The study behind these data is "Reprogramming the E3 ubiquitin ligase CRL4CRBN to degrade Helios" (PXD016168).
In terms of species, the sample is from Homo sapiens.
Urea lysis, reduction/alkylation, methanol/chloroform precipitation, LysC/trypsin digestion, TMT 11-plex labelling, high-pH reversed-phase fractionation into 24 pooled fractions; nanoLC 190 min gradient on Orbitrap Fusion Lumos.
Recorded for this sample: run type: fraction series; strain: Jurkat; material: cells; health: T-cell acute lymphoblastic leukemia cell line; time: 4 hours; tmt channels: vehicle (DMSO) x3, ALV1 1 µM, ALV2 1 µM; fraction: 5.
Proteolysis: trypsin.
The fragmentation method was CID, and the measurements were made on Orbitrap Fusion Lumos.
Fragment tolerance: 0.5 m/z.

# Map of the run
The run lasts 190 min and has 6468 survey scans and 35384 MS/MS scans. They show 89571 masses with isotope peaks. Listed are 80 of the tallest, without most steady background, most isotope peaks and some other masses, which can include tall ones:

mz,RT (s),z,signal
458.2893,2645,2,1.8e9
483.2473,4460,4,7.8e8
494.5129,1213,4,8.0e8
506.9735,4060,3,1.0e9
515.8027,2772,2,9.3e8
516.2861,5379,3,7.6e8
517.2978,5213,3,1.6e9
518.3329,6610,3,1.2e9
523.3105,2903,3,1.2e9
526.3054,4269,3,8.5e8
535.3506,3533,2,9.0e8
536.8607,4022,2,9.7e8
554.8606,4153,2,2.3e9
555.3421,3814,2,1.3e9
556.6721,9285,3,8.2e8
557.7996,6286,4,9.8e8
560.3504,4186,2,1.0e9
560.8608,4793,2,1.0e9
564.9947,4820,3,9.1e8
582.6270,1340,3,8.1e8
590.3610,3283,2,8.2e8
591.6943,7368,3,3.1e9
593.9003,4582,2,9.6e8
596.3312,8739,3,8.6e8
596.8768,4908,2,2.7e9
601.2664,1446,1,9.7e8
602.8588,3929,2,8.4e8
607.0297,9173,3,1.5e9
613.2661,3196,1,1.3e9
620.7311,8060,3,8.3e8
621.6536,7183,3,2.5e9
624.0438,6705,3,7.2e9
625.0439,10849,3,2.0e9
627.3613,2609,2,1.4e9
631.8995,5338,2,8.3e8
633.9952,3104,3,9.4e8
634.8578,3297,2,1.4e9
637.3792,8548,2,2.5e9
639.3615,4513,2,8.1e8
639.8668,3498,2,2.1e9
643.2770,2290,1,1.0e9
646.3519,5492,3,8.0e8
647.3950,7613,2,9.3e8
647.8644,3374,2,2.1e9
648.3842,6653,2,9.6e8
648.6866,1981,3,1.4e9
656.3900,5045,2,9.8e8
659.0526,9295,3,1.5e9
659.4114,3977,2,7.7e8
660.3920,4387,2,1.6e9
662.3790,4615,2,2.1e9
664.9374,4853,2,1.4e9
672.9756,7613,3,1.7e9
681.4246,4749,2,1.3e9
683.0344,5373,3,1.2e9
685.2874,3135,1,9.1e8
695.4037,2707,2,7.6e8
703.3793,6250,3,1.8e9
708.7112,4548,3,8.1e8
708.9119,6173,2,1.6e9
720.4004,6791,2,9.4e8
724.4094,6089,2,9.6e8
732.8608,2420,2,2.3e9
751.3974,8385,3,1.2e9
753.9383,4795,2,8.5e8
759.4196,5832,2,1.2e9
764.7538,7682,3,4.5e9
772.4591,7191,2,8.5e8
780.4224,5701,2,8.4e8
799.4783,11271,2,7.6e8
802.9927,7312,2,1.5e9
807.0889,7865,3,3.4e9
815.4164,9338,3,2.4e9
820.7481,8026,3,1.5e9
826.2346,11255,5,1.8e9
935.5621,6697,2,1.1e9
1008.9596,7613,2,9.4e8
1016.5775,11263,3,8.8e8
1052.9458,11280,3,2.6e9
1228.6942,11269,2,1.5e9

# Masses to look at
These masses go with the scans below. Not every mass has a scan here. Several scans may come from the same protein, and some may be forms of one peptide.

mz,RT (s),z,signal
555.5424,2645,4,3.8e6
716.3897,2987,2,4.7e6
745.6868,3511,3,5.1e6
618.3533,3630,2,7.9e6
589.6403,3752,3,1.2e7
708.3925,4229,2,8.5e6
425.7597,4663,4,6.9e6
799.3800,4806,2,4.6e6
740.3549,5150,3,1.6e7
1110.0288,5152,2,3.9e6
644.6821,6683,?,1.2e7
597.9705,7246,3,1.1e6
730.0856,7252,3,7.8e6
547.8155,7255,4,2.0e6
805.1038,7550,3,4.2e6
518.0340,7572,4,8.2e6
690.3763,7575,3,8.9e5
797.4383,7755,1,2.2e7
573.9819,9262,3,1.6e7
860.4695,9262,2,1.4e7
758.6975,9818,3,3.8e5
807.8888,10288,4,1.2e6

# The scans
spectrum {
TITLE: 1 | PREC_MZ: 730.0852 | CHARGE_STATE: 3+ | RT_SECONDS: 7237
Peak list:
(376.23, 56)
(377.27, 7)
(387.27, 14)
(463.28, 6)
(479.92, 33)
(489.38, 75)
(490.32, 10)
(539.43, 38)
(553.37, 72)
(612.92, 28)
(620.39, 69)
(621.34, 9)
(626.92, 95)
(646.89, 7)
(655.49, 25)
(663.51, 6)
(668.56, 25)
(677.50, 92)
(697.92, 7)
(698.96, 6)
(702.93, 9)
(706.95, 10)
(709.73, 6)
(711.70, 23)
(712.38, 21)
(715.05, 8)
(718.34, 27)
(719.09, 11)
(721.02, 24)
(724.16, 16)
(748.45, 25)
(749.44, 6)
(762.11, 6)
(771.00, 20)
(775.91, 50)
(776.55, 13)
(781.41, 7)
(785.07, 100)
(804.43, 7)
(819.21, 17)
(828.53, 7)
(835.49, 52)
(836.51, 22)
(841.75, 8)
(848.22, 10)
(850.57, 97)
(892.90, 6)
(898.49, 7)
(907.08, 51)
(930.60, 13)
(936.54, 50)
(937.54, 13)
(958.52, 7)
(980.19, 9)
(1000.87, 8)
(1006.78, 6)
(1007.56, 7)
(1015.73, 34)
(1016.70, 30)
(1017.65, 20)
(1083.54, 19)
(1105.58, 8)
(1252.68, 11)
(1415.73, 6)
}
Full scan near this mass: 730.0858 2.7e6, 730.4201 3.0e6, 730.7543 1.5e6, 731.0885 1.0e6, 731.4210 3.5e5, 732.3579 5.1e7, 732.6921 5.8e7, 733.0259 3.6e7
Ion assignments: y1 at 376.23, y1 iso1 at 377.27, b3(2+) at 387.27, b5(2+) at 479.92, y2 at 489.38, y2 iso1 at 490.32, b6(2+) at 553.37, y3 at 620.39, y3 iso1 at 621.34, b7(2+) at 626.92, b8-H2O(2+) at 668.56, b8(2+) at 677.50, b9-NH3(2+) or b9-H2O(2+) at 712.38, b9(2+) at 721.02, precursor-H2O(3+) at 724.16, y4 at 748.45, y4 iso1 at 749.44, b10-H2O(2+) at 775.91, b10(2+) at 785.07, y5 at 835.49, y5 iso1 at 836.51, b11(2+) at 850.57, b12(2+) at 907.08, a5 at 930.60, y6 at 936.54, y6 iso1 at 937.54, b5 at 958.52, y7 at 1083.54, b6 at 1105.58, b7 at 1252.68, y10 at 1415.73
Peptide call: (+229.16)-K(+229.16)GEANFFTSQMIK(+229.16)
Assignment confidence: 99%
Other contenders: -

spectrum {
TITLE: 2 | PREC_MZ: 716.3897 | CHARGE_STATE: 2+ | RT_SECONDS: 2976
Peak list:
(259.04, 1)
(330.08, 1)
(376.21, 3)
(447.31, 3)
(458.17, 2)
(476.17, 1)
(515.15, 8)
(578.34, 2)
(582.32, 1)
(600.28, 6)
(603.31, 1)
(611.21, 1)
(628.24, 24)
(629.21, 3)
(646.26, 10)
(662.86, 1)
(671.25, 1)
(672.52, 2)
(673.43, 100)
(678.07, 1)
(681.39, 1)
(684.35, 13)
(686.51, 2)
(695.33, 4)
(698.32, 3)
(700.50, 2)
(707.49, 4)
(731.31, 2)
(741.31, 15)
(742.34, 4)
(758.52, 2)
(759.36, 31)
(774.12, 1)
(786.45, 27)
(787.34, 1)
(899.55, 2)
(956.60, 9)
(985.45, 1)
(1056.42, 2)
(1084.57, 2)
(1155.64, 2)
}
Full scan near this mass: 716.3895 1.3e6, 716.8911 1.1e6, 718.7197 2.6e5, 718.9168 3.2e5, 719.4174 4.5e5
Ion assignments: b2-H2O at 259.04, b3-H2O at 330.08, y1 at 376.21, y2 at 447.31, b4-H2O at 458.17, b4 at 476.17, b5-H2O at 515.15, b6-H2O at 628.24, b6 at 646.26, y4 at 673.43, precursor-H2O(2+) at 707.49, b7-H2O at 741.31, b7 at 759.36, y5 at 786.45, y5 iso1 at 787.34, y6 at 899.55, y7 at 956.60, b9 at 985.45, b10 at 1056.42, y9 at 1155.64
Peptide call: EM(+15.99)AQGLLPEAK(+229.16)
Assignment confidence: 99%
Other contenders: -

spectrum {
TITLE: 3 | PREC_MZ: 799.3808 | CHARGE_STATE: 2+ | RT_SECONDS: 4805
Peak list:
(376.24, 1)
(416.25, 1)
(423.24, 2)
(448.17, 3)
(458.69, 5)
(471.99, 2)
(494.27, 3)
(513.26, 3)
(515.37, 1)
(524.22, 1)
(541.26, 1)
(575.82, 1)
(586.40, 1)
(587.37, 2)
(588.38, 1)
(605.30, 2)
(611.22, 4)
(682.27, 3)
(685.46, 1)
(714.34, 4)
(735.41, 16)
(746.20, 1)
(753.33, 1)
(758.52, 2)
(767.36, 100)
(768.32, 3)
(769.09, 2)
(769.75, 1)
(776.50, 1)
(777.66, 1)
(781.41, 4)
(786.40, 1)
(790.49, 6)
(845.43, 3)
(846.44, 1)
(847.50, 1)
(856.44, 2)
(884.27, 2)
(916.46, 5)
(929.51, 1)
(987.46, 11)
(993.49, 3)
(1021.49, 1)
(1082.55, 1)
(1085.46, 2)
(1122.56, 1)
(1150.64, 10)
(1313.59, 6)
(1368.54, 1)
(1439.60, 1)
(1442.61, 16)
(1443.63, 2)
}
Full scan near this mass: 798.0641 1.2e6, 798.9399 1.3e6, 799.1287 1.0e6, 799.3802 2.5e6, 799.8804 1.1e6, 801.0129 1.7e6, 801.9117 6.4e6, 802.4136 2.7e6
Ion assignments: y3 at 448.17, y4 at 611.22, y5 at 682.27, b5 at 714.34, y6-H2O at 735.41, precursor-H2O(2+) at 790.49, b6 at 845.43, b6 iso1 at 846.44, b7 at 916.46, b8 at 987.46, b9 at 1150.64, b10 at 1313.59, b11 at 1442.61, b11 iso1 at 1443.63
Peptide call: (+229.16)-GEVAQMAAYYEH
Assignment confidence: 99%
Other contenders: -

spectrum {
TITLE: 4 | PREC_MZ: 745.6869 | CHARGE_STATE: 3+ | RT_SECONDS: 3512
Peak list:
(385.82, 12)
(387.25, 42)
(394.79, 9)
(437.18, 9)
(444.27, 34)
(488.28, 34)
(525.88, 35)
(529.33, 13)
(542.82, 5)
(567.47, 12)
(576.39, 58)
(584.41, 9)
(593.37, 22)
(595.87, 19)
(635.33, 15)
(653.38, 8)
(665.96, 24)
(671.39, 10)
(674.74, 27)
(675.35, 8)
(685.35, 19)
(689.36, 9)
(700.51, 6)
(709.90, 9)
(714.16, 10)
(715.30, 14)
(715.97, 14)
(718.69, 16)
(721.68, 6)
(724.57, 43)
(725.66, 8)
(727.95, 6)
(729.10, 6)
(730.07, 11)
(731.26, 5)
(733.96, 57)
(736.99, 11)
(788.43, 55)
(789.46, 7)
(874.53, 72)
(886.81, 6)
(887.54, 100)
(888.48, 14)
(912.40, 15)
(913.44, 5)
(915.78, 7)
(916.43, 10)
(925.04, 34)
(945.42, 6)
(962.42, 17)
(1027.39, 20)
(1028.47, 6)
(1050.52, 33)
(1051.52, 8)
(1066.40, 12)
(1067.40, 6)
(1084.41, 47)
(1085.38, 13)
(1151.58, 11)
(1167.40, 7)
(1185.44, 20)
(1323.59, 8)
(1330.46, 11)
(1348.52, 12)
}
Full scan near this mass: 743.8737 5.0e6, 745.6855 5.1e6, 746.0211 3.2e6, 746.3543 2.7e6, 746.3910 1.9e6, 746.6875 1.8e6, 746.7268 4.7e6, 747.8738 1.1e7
Ion assignments: y3 at 387.25, b7(2+) at 444.27, y4 at 488.28, b8(2+) at 525.88, y9(2+) at 542.82, b9-H2O(2+) at 567.47, b9(2+) at 576.39, y10-H2O(2+) or b4-H2O at 584.41, y10(2+) at 593.37, b10-H2O(2+) at 595.87, y5 at 635.33, b11-H2O(2+) at 653.38, y11-H2O(2+) at 665.96, b5-H2O at 671.39, y11(2+) at 674.74, b5 at 689.36, y12-H2O(2+) at 715.30, y12(2+) at 724.57, b6 at 788.43, b6 iso1 at 789.46, b14(2+) at 874.53, b7 at 887.54, b7 iso1 at 888.48, y7 at 912.40, y7 iso1 at 913.44, b15(2+) at 925.04, y8 at 1027.39, y8 iso1 at 1028.47, b8 at 1050.52, b8 iso1 at 1051.52, y9-H2O at 1066.40, y9 at 1084.41, y9 iso1 at 1085.38, b9 at 1151.58, y10-H2O at 1167.40, y10 at 1185.44, b11 at 1323.59, y11 at 1348.52
Peptide call: (+229.16)-VGSESVVYTGDYNM(+15.99)TPDR
Assignment confidence: 99%
Other contenders: -

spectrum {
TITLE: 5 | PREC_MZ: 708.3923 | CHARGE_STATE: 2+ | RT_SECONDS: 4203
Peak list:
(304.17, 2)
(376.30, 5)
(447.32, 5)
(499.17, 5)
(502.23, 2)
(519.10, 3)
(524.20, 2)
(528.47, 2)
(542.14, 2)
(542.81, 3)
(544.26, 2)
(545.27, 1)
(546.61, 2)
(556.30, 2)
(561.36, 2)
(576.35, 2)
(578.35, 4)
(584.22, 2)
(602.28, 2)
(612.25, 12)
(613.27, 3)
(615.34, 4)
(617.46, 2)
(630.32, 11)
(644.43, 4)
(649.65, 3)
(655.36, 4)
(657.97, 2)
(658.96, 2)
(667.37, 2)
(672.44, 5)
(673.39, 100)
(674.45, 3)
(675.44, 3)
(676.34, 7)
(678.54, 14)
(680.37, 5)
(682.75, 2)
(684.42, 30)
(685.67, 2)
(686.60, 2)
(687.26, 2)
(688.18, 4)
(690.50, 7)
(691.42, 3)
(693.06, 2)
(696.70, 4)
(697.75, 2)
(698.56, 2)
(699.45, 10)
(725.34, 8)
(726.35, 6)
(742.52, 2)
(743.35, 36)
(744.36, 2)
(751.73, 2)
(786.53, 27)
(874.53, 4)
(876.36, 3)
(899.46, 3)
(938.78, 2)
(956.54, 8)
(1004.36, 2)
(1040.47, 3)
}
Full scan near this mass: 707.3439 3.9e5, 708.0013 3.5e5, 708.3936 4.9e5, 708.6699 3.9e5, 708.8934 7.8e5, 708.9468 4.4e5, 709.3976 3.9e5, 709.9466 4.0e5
Against scan 2, the neutral mass is about 15.99 Da lighter. The peaks in common include scan 2's y1, y2, y4, y5 and y7. Moved by the same mass: scan 2's b6 to 630.32, b7 to 743.35, b10 to 1040.47.
Ion assignments: a3 at 304.17, y1 at 376.30, y2 at 447.32, b5-H2O at 499.17, y8(2+) at 542.81, y3 at 576.35, y9(2+) at 578.35, a6 at 602.28, b6-H2O at 612.25, b6 at 630.32, y4-H2O at 655.36, y4 at 673.39, y4 iso1 at 674.45, precursor-H2O(2+) at 699.45, b7-H2O at 725.34, b7 at 743.35, b7 iso1 at 744.36, y5 at 786.53, y7 at 956.54, b10 at 1040.47
Peptide call: EMAQGLLPEAK(+229.16)
Assignment confidence: 99%
Other contenders: -

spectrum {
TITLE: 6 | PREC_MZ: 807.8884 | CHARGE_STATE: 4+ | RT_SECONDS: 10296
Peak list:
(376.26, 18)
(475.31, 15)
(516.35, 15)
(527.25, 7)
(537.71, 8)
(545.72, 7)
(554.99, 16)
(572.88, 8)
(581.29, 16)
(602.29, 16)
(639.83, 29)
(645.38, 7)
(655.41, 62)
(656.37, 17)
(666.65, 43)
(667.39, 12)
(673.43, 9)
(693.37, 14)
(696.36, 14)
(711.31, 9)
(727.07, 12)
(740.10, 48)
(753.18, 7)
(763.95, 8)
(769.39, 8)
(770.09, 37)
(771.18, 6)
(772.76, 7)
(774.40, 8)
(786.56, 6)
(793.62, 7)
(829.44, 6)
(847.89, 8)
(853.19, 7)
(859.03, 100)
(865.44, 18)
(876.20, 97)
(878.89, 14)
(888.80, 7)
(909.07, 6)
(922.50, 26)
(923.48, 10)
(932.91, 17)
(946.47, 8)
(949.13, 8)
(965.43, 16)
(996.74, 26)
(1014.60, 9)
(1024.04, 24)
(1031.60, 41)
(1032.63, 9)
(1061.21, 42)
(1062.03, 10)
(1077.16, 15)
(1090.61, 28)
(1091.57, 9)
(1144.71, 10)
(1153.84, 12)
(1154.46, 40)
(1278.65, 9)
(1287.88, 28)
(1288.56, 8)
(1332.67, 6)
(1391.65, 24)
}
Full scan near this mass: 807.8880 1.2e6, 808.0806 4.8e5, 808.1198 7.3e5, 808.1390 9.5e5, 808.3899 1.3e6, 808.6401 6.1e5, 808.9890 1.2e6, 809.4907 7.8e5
Ion assignments: b3 at 527.25, b8(2+) at 554.99, y11(2+) at 645.38, b4 at 655.41, b4 iso1 at 656.37, y12(2+) at 727.07, b11(2+) at 740.10, y19(3+) at 770.09, y13-H2O(2+) at 774.40, y22(3+) at 859.03, y15(2+) at 876.20, b7 at 922.50, b7 iso1 at 923.48, y16(2+) at 932.91, y17(2+) at 996.74, y18(2+) at 1061.21, b8-H2O at 1090.61, b8-H2O iso1 at 1091.57, y19(2+) at 1154.46, y22-H2O(2+) at 1278.65, y22(2+) at 1287.88
Peptide call: (+229.16)-EPAQPGLWEQLGQLYESEHDSEEATR
Assignment confidence: 90%
Other contenders: -

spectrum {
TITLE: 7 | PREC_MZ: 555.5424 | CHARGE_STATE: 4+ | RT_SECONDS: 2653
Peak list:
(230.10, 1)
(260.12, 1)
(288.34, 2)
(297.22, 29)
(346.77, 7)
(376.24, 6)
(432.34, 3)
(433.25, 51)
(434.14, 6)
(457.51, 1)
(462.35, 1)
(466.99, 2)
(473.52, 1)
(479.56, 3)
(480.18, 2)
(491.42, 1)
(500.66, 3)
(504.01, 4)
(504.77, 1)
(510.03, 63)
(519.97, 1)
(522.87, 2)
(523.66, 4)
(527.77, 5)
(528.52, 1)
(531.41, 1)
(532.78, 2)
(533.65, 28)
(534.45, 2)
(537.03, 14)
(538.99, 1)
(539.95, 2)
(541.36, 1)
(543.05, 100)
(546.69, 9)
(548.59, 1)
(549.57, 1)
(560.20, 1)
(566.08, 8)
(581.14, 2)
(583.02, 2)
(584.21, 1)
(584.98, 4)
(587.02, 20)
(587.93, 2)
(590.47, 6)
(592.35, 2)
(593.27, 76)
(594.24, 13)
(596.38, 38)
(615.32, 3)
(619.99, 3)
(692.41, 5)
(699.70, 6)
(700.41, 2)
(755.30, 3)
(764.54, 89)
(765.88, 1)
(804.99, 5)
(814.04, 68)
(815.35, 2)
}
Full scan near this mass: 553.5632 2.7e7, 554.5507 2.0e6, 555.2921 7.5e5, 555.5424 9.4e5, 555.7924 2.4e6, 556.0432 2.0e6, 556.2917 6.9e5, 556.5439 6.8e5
Ion assignments: y3(2+) at 297.22, y4(2+) at 346.77, y1 at 376.24, y2 at 433.25, y2 iso1 at 434.14, b2 at 480.18, b11(3+) at 510.03, b12-H2O(3+) at 537.03, b12(3+) at 543.05, y3 at 593.27, y3 iso1 at 594.24, b13(3+) at 596.38, b9(2+) at 619.99, y4 at 692.41, b11(2+) at 764.54, b12(2+) at 814.04
Peptide call: (+229.16)-LHTGERPFAC(+57.02)EVC(+57.02)GK(+229.16)
Assignment confidence: 99%
Other contenders: -

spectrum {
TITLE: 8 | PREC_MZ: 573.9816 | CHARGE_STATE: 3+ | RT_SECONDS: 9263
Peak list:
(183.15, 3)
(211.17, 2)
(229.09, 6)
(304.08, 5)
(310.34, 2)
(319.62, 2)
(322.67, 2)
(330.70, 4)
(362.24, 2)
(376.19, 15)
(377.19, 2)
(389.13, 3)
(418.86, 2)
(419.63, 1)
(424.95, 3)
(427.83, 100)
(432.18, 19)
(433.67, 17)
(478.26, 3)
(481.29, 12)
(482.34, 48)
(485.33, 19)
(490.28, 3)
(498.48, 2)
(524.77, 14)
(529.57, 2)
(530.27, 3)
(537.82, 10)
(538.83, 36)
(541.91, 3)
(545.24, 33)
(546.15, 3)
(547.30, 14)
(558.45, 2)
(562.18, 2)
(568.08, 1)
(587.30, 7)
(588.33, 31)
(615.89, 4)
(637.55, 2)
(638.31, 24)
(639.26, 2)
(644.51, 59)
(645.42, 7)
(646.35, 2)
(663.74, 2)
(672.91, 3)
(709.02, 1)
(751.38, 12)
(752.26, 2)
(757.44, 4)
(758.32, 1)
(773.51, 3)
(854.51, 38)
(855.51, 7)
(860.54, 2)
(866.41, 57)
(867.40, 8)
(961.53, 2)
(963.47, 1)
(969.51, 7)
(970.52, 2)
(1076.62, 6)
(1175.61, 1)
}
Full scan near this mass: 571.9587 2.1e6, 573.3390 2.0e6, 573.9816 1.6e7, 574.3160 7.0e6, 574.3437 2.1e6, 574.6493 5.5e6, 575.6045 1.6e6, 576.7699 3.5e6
Ion assignments: y2 at 304.08, b4(2+) at 376.19, y7-H2O(2+) at 418.86, y7(2+) at 427.83, y3 at 432.18, b5(2+) at 433.67, b2 at 478.26, b6(2+) at 482.34, y8(2+) at 485.33, b7(2+) at 538.83, y9(2+) at 541.91, y4 at 545.24, y4 iso1 at 546.15, b8(2+) at 588.33, b3 at 638.31, b3 iso1 at 639.26, y5 or b9(2+) at 644.51, b4 at 751.38, b4 iso1 at 752.26, y6 at 757.44, y6 iso1 at 758.32, b11(2+) at 773.51, y7 at 854.51, y7 iso1 at 855.51, b5 at 866.41, b5 iso1 at 867.40, b6 at 963.47, y8 at 969.51, y8 iso1 at 970.52, b7 at 1076.62, b8 at 1175.61
Peptide call: (+229.16)-FTC(+57.02)IDPIVLQER
Assignment confidence: 99%
Other contenders: -

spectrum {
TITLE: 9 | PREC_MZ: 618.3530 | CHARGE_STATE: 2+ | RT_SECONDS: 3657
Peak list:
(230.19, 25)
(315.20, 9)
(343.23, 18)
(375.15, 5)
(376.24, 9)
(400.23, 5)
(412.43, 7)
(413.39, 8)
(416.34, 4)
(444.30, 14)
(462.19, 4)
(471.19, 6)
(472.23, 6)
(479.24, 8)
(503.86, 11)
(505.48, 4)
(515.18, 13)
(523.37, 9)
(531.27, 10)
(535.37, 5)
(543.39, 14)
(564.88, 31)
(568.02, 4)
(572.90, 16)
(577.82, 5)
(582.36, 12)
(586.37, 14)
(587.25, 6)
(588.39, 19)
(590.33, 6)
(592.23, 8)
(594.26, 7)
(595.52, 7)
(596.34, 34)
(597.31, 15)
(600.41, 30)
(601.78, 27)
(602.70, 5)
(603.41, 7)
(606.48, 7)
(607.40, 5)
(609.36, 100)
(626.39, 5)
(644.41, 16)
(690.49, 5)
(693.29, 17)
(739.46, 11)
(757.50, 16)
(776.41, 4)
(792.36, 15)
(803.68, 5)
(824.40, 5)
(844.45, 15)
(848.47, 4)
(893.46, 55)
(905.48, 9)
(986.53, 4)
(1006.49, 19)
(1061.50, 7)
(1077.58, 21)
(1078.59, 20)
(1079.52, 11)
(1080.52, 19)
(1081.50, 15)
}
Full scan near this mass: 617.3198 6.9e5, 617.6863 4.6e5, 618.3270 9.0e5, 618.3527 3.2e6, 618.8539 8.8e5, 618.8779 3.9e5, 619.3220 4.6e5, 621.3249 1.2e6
Ion assignments: a1 at 315.20, b1 at 343.23, y3-NH3 at 375.15, a2 at 416.34, b2 at 444.30, y4-NH3 at 462.19, y4 at 479.24, b3 at 543.39, y5 at 592.23, precursor-H2O(2+) at 609.36, b4-H2O at 626.39, b4 at 644.41, y6 at 693.29, b5-H2O at 739.46, b5 at 757.50, y7 at 792.36, b6 at 844.45, y8 at 893.46, b7-H2O at 986.53, b8 at 1061.50
Peptide call: (+229.16)-LTVTLSC(+57.02)GR
Assignment confidence: 99%
Other contenders: -

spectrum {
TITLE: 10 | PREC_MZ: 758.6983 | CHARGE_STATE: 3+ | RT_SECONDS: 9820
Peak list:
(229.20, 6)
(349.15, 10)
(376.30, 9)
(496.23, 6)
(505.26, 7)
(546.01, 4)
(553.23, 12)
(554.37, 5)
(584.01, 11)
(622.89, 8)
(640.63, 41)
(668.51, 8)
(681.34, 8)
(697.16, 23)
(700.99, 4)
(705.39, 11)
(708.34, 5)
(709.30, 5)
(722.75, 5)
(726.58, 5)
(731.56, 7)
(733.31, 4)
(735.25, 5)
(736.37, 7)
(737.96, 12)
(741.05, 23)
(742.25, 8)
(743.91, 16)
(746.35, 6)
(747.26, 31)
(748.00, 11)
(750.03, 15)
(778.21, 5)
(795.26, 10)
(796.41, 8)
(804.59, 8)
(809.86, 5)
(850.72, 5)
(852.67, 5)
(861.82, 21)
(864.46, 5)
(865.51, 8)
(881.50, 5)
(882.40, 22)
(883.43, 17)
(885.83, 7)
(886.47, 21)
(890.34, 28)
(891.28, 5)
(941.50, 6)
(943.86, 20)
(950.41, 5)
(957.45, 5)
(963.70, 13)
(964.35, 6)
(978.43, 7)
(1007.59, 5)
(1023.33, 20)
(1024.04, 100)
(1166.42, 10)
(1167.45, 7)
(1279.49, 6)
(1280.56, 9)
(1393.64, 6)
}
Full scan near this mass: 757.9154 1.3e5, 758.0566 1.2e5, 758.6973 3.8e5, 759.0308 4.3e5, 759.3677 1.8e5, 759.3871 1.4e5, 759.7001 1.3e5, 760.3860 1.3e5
Ion assignments: y3 at 349.15, y4 at 496.23, y5 at 553.23, y5 iso1 at 554.37, b9(2+) at 640.63, y6 at 681.34, b10(2+) at 697.16, a5 at 747.26, y7 at 795.26, b13(2+) at 861.82, y8-H2O at 864.46, y15(2+) at 865.51, y8 at 882.40, b14(2+) at 890.34, b15(2+) at 963.70, y17-H2O(2+) at 964.35, y9-NH3 at 978.43, b8 at 1166.42, b8 iso1 at 1167.45, b9 at 1279.49
Peptide call: (+229.16)-VSEN(+0.98)DFEDLLSNQGFSSR
Assignment confidence: 85%
Other contenders: none of these, probability 15%

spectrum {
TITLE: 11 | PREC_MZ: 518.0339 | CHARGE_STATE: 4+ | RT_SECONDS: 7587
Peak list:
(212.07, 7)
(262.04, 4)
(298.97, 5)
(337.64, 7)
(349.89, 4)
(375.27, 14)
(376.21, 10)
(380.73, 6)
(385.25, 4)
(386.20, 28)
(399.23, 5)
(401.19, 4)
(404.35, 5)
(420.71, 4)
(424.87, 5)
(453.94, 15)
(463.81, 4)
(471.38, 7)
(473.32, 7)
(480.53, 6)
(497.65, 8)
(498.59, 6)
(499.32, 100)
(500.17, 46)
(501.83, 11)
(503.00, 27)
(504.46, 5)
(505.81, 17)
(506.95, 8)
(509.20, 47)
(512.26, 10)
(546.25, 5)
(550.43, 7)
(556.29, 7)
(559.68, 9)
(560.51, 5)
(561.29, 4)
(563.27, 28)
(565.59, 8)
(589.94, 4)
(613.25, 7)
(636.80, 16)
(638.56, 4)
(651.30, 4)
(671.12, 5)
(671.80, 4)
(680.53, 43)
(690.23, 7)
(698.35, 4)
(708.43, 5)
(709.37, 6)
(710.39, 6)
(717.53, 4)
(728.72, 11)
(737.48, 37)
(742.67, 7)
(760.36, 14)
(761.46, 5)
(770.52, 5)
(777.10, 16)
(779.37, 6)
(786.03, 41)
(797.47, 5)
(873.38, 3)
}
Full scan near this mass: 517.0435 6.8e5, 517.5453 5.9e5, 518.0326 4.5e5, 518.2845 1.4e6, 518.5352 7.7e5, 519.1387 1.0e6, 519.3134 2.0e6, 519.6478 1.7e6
Ion assignments: y2 at 262.04, y3 at 375.27, b2 at 386.20, y11(3+) at 453.94, a3 at 471.38, b3 at 499.32, y8(2+) at 505.81, y4 at 512.26, y9(2+) at 563.27, b13(3+) at 565.59, y5 at 613.25, y10(2+) at 636.80, y11(2+) at 680.53, y12(2+) at 737.48, y6 at 760.36, y6 iso1 at 761.46, y13(2+) at 786.03, b6 at 797.47, y7 at 873.38
Peptide call: (+229.16)-GVIPNSFDHIFTHISR
Assignment confidence: 99%
Other contenders: -

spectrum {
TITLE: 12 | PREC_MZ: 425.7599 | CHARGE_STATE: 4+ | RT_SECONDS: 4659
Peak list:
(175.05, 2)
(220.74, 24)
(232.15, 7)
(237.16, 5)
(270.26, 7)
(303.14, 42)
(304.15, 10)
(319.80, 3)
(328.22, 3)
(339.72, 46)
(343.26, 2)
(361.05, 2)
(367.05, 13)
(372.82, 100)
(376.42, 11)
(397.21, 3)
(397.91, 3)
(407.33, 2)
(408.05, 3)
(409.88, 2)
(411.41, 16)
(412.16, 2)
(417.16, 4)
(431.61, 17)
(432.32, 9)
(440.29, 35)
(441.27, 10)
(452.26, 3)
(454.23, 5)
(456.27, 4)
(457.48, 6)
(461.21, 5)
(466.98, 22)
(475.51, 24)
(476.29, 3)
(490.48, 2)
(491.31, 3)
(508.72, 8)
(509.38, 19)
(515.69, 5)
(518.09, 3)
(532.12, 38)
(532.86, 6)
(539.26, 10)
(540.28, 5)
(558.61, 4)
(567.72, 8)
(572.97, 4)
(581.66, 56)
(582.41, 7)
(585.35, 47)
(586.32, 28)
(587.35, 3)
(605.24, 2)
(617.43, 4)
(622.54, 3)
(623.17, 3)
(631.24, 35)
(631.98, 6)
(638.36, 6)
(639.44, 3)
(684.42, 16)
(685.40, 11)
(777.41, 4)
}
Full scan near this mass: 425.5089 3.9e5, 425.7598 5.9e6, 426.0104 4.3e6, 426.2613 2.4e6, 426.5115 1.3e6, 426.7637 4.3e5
Ion assignments: y1 at 175.05, y4(2+) at 220.74, y2 at 232.15, y3 at 303.14, y6(2+) at 319.80, y9(3+) at 339.72, b1 at 343.26, y10(3+) at 372.82, y7(2+) at 376.42, b5(2+) at 411.41, y4 or y8(2+) at 440.29, b2 at 456.27, b10(3+) or b6-NH3(2+) at 466.98, b6(2+) at 475.51, y9(2+) at 508.72, b7(2+) at 532.12, y5 at 539.26, y5 iso1 at 540.28, b8(2+) at 581.66, b3 at 585.35, b9(2+) at 631.24, y6 at 638.36, y6 iso1 at 639.44, b4 at 684.42
Peptide call: (+229.16)-LLEVHQLVVHAGR
Assignment confidence: 99%
Other contenders: -

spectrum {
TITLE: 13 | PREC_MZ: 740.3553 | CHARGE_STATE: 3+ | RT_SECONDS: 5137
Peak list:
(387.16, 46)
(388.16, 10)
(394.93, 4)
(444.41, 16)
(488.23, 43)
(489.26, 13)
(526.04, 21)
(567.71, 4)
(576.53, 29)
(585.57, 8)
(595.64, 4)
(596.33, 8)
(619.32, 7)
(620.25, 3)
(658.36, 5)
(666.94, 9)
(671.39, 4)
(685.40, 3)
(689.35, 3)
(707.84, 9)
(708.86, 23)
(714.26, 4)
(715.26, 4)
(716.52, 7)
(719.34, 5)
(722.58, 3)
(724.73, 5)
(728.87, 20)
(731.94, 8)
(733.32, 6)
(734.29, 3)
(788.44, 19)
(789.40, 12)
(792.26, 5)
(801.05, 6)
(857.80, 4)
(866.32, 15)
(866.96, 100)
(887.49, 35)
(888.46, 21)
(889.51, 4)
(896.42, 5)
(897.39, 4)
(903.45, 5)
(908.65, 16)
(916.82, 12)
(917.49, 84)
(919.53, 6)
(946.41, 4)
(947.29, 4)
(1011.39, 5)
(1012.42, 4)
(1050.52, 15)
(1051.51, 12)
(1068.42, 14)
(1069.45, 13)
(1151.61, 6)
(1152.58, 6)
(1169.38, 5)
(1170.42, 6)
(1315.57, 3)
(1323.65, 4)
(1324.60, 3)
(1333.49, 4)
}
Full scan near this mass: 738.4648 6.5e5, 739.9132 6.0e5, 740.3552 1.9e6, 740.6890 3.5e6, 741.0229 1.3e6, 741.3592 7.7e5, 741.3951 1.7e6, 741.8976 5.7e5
Against scan 4, this peptide measures about 15.99 Da lighter. Shared peaks include scan 4's b6, b7, b7(2+), b8, b9, b11, y3 and y4. Shifted by that mass, divided by the ion's charge: scan 4's b14(2+) to 866.32, b15(2+) to 916.82, y5 to 619.32, y7 to 896.42, y8 to 1011.39.
Ion assignments: y3 at 387.16, y3 iso1 at 388.16, b7(2+) at 444.41, y4 at 488.23, y4 iso1 at 489.26, b9(2+) or y10-H2O(2+) at 576.53, y10(2+) at 585.57, y5 at 619.32, y5 iso1 at 620.25, y11(2+) at 666.94, b5-H2O at 671.39, b5 at 689.35, y12(2+) at 716.52, y6 at 733.32, y6 iso1 at 734.29, b6 at 788.44, b6 iso1 at 789.40, b14(2+) at 866.32, b7 at 887.49, b7 iso1 at 888.46, y7 at 896.42, b15(2+) at 916.82, y16(2+) at 917.49, y8 at 1011.39, b8 at 1050.52, b8 iso1 at 1051.51, y9 at 1068.42, b9 at 1151.61, y10 at 1169.38, b11 at 1323.65, b11 iso1 at 1324.60
Peptide call: (+229.16)-VGSESVVYTGDYNMTPDR
Assignment confidence: 99%
Other contenders: -

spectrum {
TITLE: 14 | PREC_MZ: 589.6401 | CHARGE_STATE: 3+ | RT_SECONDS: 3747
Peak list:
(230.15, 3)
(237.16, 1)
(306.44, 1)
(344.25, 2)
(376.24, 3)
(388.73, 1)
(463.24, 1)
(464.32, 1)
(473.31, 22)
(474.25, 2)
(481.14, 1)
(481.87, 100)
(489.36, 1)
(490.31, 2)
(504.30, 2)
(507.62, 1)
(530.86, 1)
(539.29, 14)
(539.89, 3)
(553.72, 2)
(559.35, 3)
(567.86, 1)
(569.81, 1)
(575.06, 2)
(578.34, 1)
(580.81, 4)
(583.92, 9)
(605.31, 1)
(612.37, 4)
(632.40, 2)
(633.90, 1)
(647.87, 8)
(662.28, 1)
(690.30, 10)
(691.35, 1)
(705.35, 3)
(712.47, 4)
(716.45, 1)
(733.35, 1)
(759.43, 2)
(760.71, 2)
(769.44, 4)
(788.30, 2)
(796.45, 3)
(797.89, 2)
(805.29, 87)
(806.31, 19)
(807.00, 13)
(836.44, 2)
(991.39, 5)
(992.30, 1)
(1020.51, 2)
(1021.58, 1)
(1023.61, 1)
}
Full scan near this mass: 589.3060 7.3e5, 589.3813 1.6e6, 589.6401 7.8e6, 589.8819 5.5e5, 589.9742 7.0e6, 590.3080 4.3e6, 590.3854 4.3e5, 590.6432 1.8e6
Ion assignments: y1 at 376.24, y2 at 473.31, y2 iso1 at 474.25, y5(2+) at 481.87, y6(2+) at 539.29, precursor-H2O(3+) at 583.92, y3-NH3 at 612.37, y8(2+) at 632.40, b8(2+) at 647.87, b4 at 690.30, b4 iso1 at 691.35, y9(2+) at 712.47, y4-NH3 at 759.43, b5 at 805.29, b5 iso1 at 806.31, b6 at 991.39, b6 iso1 at 992.30
Peptide call: (+229.16)-NC(+57.02)GEDWFRPK(+229.16)
Assignment confidence: 99%
Other contenders: -

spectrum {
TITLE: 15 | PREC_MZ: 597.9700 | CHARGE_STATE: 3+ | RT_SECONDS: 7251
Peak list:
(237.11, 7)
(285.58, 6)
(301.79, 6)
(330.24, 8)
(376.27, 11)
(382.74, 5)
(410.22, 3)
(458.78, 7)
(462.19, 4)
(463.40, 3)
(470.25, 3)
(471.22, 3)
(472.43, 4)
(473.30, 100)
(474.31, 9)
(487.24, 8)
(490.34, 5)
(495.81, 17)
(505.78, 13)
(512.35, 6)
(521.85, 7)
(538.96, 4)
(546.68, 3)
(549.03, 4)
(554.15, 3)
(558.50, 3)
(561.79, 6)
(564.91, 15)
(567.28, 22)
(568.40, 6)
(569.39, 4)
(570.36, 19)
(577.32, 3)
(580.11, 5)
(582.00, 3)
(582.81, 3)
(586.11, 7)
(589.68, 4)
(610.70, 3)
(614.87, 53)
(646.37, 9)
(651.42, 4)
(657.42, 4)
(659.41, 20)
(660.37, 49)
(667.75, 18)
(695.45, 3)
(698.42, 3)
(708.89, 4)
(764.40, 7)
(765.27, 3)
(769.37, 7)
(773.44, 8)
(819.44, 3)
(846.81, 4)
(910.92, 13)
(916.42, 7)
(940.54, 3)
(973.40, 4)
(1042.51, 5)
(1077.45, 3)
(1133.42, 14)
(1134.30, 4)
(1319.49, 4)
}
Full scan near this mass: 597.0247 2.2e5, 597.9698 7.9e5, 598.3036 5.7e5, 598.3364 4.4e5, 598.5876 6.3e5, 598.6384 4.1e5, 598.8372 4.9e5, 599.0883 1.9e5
Ion assignments: y2(2+) at 237.11, y3(2+) at 330.24, y1 at 376.27, y4(2+) at 410.22, b6(2+) at 458.78, y2 at 473.30, y2 iso1 at 474.31, b7(2+) at 487.24, y6(2+) at 512.35, b8(2+) at 567.28, y3 at 659.41, b9(2+) at 660.37, b4 at 698.42, b10(2+) at 708.89, b5 at 769.37, y4 at 819.44, b6 at 916.42, b7 at 973.40, y7-NH3 at 1077.45, b8 at 1133.42, b8 iso1 at 1134.30, b9 at 1319.49
Peptide call: (+229.16)-AYSFAM(+15.99)GC(+57.02)WPK(+229.16)
Assignment confidence: 99%
Other contenders: -

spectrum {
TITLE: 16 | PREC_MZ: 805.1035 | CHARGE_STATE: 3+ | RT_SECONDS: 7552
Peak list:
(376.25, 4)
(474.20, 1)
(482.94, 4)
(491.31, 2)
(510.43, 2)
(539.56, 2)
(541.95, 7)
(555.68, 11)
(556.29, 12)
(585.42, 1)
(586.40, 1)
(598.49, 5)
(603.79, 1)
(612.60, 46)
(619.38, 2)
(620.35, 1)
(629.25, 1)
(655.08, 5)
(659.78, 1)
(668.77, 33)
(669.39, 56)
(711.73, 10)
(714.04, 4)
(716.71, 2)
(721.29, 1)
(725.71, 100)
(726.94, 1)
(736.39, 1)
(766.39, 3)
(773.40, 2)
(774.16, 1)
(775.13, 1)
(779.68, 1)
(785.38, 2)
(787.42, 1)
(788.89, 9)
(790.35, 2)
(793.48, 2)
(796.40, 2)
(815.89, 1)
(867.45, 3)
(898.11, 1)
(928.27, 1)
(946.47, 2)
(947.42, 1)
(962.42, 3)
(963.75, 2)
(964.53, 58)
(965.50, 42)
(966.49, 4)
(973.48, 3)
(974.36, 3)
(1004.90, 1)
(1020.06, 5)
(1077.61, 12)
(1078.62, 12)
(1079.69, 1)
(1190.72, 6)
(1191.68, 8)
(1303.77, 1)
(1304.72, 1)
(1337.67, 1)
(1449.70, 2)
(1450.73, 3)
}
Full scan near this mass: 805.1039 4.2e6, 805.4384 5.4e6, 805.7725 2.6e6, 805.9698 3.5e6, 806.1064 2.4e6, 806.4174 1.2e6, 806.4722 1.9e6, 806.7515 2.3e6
Ion assignments: y1 at 376.25, y6(2+) at 482.94, b8(2+) at 555.68, b9(2+) at 612.60, y3 at 619.38, y3 iso1 at 620.35, b10(2+) at 668.77, y10-H2O(2+) at 711.73, b11(2+) at 725.71, y4 at 766.39, y5 at 867.45, y6-H2O at 946.47, y6-H2O iso1 at 947.42, y6 at 964.53, y6 iso1 at 965.50, b7 at 973.48, y7 at 1077.61, y8 at 1190.72, y9 at 1303.77
Peptide call: (+229.16)-ENVGPSC(+57.02)HLIIPTFQDK(+229.16)
Assignment confidence: 99%
Other contenders: -

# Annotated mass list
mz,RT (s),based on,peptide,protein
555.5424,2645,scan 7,(+229.16)-LHTGERPFAC(+57.02)EVC(+57.02)GK(+229.16),ZNF574
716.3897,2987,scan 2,EM(+15.99)AQGLLPEAK(+229.16),INTS11
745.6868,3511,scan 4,(+229.16)-VGSESVVYTGDYNM(+15.99)TPDR,INTS11
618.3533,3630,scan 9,(+229.16)-LTVTLSC(+57.02)GR,MAD2L1BP
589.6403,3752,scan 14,(+229.16)-NC(+57.02)GEDWFRPK(+229.16),MAD2L1BP
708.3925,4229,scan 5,EMAQGLLPEAK(+229.16),INTS11
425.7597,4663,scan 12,(+229.16)-LLEVHQLVVHAGR,ZNF574
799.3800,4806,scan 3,(+229.16)-GEVAQMAAYYEH,RFC3
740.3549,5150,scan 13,(+229.16)-VGSESVVYTGDYNMTPDR,INTS11
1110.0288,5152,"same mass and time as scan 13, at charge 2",(+229.16)-VGSESVVYTGDYNMTPDR,INTS11
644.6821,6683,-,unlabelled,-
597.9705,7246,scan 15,(+229.16)-AYSFAM(+15.99)GC(+57.02)WPK(+229.16),ERI3
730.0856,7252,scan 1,(+229.16)-K(+229.16)GEANFFTSQMIK(+229.16),INTS11
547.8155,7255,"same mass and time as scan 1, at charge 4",(+229.16)-K(+229.16)GEANFFTSQMIK(+229.16),INTS11
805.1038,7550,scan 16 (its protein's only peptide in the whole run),(+229.16)-ENVGPSC(+57.02)HLIIPTFQDK(+229.16),CEP295 (rests on one peptide)
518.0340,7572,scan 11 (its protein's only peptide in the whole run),(+229.16)-GVIPNSFDHIFTHISR,KIF3B (rests on one peptide)
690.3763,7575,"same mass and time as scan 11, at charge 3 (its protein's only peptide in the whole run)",(+229.16)-GVIPNSFDHIFTHISR,KIF3B (rests on one peptide)
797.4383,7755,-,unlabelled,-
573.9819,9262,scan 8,(+229.16)-FTC(+57.02)IDPIVLQER,PIKFYVE
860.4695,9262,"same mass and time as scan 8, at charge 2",(+229.16)-FTC(+57.02)IDPIVLQER,PIKFYVE
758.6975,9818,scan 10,(+229.16)-VSEN(+0.98)DFEDLLSNQGFSSR,GAK
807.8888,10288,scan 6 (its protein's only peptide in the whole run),(+229.16)-EPAQPGLWEQLGQLYESEHDSEEATR,KDM6B (rests on one peptide)

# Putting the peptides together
- Scans 1, 2, 4, 5 and 13: 3 peptides of Integrator complex subunit 11 (INTS11, Q5TA45). These scans cover residues 115-127, 168-185 and 464-474 of its 600 residues.
- Scans 7 and 12: 2 peptides of Zinc finger protein 574 (ZNF574, Q6ZN55). These scans cover residues 621-633 and 787-801 of its 896 residues.
- Scans 9 and 14: 2 peptides of MAD2L1-binding protein (MAD2L1BP, Q15013). These scans cover residues 220-229 and 241-249 of its 274 residues.